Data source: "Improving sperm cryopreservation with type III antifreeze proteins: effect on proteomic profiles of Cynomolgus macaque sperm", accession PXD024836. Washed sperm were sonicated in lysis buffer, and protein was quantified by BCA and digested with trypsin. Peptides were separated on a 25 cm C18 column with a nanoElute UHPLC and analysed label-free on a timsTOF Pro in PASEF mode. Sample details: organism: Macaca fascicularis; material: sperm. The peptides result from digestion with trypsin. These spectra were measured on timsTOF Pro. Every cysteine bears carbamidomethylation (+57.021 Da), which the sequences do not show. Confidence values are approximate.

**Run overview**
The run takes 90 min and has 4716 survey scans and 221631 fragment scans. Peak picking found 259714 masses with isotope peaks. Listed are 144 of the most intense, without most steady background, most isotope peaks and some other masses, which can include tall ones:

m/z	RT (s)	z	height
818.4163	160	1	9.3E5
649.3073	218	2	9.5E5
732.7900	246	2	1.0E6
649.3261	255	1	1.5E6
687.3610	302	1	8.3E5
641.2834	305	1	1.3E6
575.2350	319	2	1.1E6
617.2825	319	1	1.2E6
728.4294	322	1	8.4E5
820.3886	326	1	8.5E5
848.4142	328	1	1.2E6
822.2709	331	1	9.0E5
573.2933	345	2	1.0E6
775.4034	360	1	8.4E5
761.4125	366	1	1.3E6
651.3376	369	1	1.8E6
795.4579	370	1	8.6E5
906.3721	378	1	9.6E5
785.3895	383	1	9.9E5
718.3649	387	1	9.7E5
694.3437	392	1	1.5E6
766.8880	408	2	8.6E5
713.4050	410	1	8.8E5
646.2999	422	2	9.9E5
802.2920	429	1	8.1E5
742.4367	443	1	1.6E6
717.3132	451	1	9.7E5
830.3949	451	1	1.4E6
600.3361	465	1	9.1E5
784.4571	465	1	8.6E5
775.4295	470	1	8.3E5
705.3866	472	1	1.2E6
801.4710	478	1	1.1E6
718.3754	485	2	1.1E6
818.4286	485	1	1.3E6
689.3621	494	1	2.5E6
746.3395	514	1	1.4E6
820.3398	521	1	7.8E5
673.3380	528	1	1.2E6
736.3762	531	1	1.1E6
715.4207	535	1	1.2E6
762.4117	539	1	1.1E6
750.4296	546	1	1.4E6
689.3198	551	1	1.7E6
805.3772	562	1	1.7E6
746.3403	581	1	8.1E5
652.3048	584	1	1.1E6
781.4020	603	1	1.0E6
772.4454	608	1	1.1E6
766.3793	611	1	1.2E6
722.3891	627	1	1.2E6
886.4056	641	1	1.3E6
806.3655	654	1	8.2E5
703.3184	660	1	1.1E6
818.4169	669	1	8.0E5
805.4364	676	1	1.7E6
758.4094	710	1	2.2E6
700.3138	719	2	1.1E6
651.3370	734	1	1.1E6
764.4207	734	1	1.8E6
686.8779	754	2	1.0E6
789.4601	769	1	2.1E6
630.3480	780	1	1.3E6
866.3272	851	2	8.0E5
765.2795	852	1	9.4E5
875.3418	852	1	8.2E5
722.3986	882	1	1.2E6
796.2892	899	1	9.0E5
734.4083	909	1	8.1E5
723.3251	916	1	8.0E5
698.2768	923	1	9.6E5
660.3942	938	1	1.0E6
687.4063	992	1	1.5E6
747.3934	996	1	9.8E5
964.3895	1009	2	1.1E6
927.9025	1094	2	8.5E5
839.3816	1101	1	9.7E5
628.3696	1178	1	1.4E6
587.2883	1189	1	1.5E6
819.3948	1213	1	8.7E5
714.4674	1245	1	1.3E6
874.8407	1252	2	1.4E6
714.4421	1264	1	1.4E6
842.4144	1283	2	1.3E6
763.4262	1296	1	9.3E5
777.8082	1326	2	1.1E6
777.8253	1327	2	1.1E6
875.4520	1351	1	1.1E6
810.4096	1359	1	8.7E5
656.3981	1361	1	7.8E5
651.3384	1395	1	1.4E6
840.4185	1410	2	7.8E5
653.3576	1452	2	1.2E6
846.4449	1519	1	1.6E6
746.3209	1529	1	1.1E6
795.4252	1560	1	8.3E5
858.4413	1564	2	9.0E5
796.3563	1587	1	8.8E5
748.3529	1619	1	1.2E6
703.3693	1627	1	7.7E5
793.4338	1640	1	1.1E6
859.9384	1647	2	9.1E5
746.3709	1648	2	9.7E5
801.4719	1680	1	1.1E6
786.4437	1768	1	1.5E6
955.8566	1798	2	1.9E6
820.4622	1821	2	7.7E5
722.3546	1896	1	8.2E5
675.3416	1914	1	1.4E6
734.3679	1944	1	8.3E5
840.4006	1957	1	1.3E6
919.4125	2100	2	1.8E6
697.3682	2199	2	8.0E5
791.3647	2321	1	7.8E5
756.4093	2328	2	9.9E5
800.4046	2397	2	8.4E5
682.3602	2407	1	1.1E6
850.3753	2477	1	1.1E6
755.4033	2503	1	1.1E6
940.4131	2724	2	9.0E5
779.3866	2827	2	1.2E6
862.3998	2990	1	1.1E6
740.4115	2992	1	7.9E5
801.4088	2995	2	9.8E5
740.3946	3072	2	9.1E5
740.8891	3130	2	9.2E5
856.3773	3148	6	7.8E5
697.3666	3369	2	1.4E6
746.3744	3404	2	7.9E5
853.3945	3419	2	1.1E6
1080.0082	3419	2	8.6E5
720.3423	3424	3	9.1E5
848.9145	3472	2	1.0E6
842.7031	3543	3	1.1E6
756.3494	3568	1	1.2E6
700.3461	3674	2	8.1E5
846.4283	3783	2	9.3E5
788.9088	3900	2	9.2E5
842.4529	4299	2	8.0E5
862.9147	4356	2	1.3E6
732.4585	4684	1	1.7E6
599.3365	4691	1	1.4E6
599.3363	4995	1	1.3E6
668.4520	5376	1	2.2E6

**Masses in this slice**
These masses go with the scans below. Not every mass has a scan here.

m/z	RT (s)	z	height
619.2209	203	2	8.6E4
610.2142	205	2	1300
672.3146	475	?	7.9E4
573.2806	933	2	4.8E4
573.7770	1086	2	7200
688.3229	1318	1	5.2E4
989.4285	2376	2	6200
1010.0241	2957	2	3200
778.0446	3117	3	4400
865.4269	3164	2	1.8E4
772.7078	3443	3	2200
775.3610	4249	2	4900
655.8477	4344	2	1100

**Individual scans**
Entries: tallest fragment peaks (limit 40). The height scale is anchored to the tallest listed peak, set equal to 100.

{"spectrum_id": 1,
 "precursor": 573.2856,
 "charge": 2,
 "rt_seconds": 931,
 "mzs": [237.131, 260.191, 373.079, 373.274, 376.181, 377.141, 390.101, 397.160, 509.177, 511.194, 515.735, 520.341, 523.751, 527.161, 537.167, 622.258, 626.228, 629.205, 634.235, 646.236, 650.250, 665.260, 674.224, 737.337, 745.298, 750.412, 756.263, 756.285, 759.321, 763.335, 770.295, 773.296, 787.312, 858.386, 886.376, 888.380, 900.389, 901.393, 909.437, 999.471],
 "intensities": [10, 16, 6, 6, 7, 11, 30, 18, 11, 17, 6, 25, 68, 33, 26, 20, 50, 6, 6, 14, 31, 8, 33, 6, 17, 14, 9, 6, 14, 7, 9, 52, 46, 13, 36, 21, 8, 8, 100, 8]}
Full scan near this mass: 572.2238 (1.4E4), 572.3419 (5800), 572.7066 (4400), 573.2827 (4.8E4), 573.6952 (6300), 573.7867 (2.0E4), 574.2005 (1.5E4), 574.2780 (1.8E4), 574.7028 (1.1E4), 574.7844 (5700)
Marked peaks:
y2 +IK: 260.191
y3 +L: 373.274
y4 +F: 520.341
y7 +CND: 909.437
y8²⁺ +H: 523.751
b2 +VH: 237.131
b3 +C: 397.160
b5 +ND: 626.228
b6 +F: 773.296
b7 +L: 886.376
b6-NH3: 756.263
a6: 745.298
a7: 858.386
int DFL: 376.181
int NDF: 377.141
int CND: 390.101
int HCND: 527.161
int CNDF: 537.167
Candidates:
#1 VHCNDFLIK, 99%

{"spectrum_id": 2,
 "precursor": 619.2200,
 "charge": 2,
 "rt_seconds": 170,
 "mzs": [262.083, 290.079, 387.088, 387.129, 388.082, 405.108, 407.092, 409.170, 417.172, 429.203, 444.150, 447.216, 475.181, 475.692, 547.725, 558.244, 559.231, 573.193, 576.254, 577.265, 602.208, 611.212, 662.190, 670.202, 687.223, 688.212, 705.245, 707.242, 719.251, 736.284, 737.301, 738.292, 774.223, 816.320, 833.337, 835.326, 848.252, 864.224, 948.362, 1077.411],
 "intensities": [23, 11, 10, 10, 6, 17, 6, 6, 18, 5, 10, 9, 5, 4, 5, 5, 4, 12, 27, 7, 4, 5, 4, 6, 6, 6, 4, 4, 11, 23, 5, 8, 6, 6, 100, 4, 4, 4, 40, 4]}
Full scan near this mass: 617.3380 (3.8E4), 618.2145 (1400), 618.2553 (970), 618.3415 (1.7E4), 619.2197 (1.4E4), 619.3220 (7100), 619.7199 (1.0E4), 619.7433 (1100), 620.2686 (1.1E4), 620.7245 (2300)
Marked peaks:
y4: 447.216
y5 +E: 576.254
y6 +C: 736.284
y7 +P: 833.337
y7²⁺: 417.172
y8 +D: 948.362
y9 +E: 1077.411
b2 +CE: 290.079
b3 +D: 405.108
b5 +PC: 662.190
b7 +EG: 848.252
y4-H2O: 429.203
y5-H2O: 558.244
y5-NH3: 559.231
y6-NH3: 719.251
y7-NH3: 816.320
b3-H2O: 387.088
a2: 262.083
int PCE: 387.129
int PCEG: 444.150
int PCEGE: 573.193
Candidates:
#1 CEDPCEGENK, 99%

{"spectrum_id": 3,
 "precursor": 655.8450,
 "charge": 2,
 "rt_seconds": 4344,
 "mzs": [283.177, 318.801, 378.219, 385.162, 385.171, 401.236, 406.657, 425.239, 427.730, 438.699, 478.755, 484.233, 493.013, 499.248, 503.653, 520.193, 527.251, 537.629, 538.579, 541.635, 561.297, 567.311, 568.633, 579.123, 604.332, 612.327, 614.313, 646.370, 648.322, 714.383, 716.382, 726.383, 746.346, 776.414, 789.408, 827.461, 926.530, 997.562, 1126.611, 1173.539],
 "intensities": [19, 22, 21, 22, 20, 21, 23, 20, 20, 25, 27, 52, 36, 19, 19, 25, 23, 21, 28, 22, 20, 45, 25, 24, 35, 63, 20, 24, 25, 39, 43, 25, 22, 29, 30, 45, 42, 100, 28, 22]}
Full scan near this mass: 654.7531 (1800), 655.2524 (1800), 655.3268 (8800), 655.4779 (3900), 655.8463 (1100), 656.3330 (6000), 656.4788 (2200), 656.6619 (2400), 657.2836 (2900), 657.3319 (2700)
Marked peaks:
y5: 567.311
y6 +F: 714.383
y7 +L: 827.461
y8 +V: 926.530
y9 +A: 997.562
y10 +E: 1126.611
y11²⁺ +P: 612.327
b4: 385.171
b5 +V: 484.233
b7-H2O: 726.383
Candidates:
#1 SPEAVLFTYVGK, 99%

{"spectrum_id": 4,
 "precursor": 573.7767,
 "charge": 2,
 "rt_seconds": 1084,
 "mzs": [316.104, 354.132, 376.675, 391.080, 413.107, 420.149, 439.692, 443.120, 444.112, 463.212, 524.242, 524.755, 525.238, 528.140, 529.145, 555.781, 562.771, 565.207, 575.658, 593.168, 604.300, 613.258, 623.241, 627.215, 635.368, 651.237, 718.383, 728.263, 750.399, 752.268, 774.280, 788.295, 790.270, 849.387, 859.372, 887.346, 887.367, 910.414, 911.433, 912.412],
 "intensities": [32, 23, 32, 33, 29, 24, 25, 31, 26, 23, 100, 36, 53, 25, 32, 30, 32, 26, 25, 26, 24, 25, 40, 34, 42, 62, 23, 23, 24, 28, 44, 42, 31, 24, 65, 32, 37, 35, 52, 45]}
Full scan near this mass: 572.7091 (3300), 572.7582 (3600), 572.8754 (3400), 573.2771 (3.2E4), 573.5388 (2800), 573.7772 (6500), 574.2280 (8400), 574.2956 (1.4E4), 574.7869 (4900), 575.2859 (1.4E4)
Compared with scan 1, the neutral mass is about 0.98 Da heavier. Moved by the same mass, divided by the ion's charge: that scan's b5 to 627.215, b6 to 774.280, b7 to 887.367, y7 to 910.414, y8²⁺ to 524.242.
Marked peaks:
y5: 635.368
y6 +N[+0.9840]: 750.399
y7 +C: 910.414
y8²⁺ +H: 524.242
b5: 627.215
b6 +F: 774.280
b7 +L: 887.367
a7: 859.372
Candidates:
#1 VHCN[+0.9840]DFLIK, 99%

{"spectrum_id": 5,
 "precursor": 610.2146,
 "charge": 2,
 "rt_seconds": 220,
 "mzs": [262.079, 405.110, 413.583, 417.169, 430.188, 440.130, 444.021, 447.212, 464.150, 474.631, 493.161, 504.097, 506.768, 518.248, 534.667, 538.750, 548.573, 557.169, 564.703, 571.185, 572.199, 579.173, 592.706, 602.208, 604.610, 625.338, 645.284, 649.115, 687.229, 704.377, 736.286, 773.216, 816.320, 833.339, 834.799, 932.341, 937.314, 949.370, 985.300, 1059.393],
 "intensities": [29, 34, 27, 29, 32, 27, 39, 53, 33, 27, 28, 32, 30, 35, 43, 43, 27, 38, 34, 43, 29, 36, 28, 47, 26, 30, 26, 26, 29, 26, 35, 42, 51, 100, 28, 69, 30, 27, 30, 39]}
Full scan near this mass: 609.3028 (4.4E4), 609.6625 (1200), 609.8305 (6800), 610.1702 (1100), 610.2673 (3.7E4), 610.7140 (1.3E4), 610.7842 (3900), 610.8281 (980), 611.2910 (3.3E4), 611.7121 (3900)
Marked peaks:
y4: 447.212
y6 +CE: 736.286
y7 +P: 833.339
y7²⁺: 417.169
y9 +ED[-18.0106]: 1059.393
b6: 773.216
y4-NH3: 430.188
y7-NH3: 816.320
a2: 262.079
int PCEGEN: 687.229
Candidates:
#1 CED[-18.0106]PCEGENK, 20%
#2 CE[-18.0106]DPCEGENK, 15%

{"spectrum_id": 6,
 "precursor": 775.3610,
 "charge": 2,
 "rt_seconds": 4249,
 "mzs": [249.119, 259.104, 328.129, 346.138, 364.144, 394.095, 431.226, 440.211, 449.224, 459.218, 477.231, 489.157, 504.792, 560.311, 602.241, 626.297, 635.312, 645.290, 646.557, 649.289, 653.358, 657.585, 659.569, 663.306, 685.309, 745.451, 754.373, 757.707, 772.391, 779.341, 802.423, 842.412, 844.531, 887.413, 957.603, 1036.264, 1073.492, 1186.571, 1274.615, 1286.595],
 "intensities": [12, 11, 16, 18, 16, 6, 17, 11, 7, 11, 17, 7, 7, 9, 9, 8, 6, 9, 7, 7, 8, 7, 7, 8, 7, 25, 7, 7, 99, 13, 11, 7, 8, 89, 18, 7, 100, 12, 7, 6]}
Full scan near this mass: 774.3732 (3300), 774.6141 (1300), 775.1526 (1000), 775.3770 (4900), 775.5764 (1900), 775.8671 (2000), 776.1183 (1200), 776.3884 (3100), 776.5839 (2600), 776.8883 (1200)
Marked peaks:
y4: 560.311
y6 +PD: 772.391
y7 +D: 887.413
y8 +W: 1073.492
y9 +L: 1186.571
b3 +EFS: 364.144
b4 +L: 477.231
b5 +W: 663.306
y6-H2O: 754.373
b2-H2O: 259.104
b3-H2O: 346.138
b4-H2O: 459.218
b5-H2O: 645.290
a2: 249.119
a5: 635.312
int PDQV: 440.211
Candidates:
#1 EFSLWDPDQVWK, 90%

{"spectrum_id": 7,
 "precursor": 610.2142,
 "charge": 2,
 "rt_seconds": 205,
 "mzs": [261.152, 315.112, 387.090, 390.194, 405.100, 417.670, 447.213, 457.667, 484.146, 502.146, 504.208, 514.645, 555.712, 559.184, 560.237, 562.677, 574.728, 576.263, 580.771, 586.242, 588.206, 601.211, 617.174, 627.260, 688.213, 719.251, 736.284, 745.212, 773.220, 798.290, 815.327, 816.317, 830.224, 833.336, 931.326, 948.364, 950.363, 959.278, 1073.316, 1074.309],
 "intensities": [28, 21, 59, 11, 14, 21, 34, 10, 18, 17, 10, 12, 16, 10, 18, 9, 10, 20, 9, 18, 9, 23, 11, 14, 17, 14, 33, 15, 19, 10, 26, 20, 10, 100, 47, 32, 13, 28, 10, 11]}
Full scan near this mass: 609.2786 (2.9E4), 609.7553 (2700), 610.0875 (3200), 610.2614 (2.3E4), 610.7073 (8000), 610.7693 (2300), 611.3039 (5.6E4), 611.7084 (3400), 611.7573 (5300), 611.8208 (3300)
Relative to scan 2, this peptide measures about 18.01 Da lighter. The peaks in common include that scan's y4, y5, y6, y7 and y8. Moved by the same mass: scan 2's b3 to 387.090, b7 to 830.224.
Marked peaks:
y2 +NK: 261.152
y3 +E: 390.194
y4 +G: 447.213
y5 +E: 576.263
y6 +C: 736.284
y7 +P: 833.336
y8 +D: 948.364
b3 +CE[-18.0106]D: 387.090
b4 +P: 484.146
b6 +CE: 773.220
b7 +G: 830.224
b8 +E: 959.278
b9 +N: 1073.316
y6-NH3: 719.251
y7-H2O: 815.327
y7-NH3: 816.317
y8-NH3: 931.326
prec-H2O²⁺: 601.211
Candidates:
#1 CE[-18.0106]DPCEGENK, 85%

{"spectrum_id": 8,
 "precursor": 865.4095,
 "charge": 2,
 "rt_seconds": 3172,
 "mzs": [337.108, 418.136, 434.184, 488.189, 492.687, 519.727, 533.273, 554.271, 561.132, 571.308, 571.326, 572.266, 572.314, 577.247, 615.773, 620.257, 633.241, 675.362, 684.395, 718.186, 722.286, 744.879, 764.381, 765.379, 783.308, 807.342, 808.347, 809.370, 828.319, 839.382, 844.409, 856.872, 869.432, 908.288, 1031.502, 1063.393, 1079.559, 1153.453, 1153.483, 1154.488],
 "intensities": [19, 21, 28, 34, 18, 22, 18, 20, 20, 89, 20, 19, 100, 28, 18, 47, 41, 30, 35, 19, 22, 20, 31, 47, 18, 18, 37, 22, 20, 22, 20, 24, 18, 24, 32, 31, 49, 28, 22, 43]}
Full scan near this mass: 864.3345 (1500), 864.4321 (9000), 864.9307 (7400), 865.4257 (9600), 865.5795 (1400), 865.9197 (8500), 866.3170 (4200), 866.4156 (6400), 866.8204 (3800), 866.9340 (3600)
Marked peaks:
y5: 675.362
y9: 1079.559
y13²⁺: 764.381
b5: 488.189
b7 +YA: 722.286
b6-H2O: 633.241
Candidates:
#1 SDPTSYAGYIEDLK[+43.0058]K, 25%
#2 SDPTSYAGYIEDLKK[+43.0058], 10%

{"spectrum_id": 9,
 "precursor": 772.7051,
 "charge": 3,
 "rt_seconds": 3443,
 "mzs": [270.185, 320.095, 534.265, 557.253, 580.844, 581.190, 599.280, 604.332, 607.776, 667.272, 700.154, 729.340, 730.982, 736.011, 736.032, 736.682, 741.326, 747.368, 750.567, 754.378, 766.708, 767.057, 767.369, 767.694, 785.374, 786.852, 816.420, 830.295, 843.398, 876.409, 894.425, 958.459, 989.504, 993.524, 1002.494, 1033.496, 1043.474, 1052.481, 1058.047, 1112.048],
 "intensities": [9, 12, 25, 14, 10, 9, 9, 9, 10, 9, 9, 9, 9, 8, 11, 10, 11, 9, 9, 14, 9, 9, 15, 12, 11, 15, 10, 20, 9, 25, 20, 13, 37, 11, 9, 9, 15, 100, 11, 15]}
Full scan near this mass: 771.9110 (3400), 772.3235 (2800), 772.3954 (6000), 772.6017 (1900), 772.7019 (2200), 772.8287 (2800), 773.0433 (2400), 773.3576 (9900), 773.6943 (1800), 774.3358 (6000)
Marked peaks:
y4: 534.265
y6 +NV: 747.368
y7 +E: 876.409
y8 +I: 989.504
y17²⁺: 958.459
y19²⁺ +GM: 1052.481
b3 +LVG: 270.185
b11²⁺: 557.253
b12²⁺ +T: 607.776
b15²⁺ +LIE: 785.374
y19-H2O²⁺: 1043.474
prec-H2O³⁺: 766.708
Candidates:
#1 LVGMENSSSHATLIENVLMDR, 90%

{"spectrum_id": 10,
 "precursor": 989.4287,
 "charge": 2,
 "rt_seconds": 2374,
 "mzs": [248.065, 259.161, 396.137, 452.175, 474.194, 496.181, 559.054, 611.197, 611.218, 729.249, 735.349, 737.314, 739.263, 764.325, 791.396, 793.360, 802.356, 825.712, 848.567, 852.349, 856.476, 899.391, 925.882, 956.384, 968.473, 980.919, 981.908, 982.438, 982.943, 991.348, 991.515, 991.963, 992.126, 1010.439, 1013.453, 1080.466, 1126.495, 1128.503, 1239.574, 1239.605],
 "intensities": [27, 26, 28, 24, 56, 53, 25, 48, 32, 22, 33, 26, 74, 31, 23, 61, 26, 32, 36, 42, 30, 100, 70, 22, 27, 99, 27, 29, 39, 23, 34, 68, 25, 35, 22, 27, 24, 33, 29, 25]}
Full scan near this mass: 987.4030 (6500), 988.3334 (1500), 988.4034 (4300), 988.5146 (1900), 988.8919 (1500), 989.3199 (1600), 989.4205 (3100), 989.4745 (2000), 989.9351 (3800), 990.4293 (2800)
Marked peaks:
y7: 899.391
y9 +VQ: 1126.495
y10 +L: 1239.605
b2 +CS: 248.065
b4 +FT: 496.181
b5 +D: 611.218
b7 +GA: 739.263
b8 +L: 852.349
b13²⁺: 737.314
y8-NH3: 1010.439
prec-NH3²⁺: 980.919
Candidates:
#1 CSFTDGALVQHQEWDGK, 50%

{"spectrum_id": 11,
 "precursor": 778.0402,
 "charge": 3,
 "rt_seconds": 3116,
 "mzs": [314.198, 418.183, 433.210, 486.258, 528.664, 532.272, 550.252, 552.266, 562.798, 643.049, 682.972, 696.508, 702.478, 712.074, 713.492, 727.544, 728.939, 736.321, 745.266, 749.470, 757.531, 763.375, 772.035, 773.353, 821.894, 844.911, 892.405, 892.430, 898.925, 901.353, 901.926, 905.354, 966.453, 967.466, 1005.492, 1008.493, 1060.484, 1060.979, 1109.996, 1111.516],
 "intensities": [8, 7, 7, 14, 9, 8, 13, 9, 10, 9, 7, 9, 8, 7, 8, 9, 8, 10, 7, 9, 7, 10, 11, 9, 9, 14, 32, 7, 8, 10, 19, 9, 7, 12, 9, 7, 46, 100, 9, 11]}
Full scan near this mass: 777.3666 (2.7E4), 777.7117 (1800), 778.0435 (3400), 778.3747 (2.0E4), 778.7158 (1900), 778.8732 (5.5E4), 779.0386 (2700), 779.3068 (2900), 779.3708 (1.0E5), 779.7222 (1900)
Against scan 9, the neutral mass is about 16.01 Da heavier. Moved by the same mass, divided by the ion's charge: that scan's y6 to 763.375, y7 to 892.430, y8 to 1005.492, y17²⁺ to 966.453, y19²⁺ to 1060.484.
Marked peaks:
y4: 550.252
y6 +NV: 763.375
y7 +E: 892.430
y8 +I: 1005.492
y15²⁺: 844.911
y16²⁺ +N: 901.926
y17²⁺ +E: 966.453
y19²⁺ +GM: 1060.484
y20²⁺ +V: 1109.996
prec-H2O³⁺: 772.035
y19²⁺ isotope: 1060.979
Candidates:
#1 LVGMENSSSHATLIENVLM[+15.9949]DR, 90%

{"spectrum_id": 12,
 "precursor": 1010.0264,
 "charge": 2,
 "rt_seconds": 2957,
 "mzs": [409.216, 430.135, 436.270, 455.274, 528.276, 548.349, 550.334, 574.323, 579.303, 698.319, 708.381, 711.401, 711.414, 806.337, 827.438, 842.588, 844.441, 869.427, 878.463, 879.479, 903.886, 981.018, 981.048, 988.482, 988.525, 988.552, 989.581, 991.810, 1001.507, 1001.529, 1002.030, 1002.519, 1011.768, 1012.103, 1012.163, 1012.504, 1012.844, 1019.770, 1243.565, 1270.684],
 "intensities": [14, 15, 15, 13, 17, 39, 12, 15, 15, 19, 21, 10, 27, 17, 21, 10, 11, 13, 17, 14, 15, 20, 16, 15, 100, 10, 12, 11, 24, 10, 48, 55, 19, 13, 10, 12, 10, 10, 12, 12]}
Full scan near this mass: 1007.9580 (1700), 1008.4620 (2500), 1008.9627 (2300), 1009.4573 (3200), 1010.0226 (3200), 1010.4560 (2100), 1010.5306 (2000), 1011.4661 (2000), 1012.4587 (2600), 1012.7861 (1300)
Marked peaks: none made
Candidates: unknown

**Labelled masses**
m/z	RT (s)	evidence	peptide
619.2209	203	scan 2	CEDPCEGENK
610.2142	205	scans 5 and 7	CE[-18.0106]DPCEGENK
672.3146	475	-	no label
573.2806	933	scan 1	VHCNDFLIK
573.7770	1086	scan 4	VHCN[+0.9840]DFLIK
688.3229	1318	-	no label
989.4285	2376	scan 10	CSFTDGALVQHQEWDGK (uncertain)
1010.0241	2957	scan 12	no label
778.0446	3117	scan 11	LVGMENSSSHATLIENVLM[+15.9949]DR
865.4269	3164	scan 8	SDPTSYAGYIEDLK[+43.0058]K (only a guess)
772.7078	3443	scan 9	LVGMENSSSHATLIENVLMDR
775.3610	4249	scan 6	EFSLWDPDQVWK
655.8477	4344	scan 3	SPEAVLFTYVGK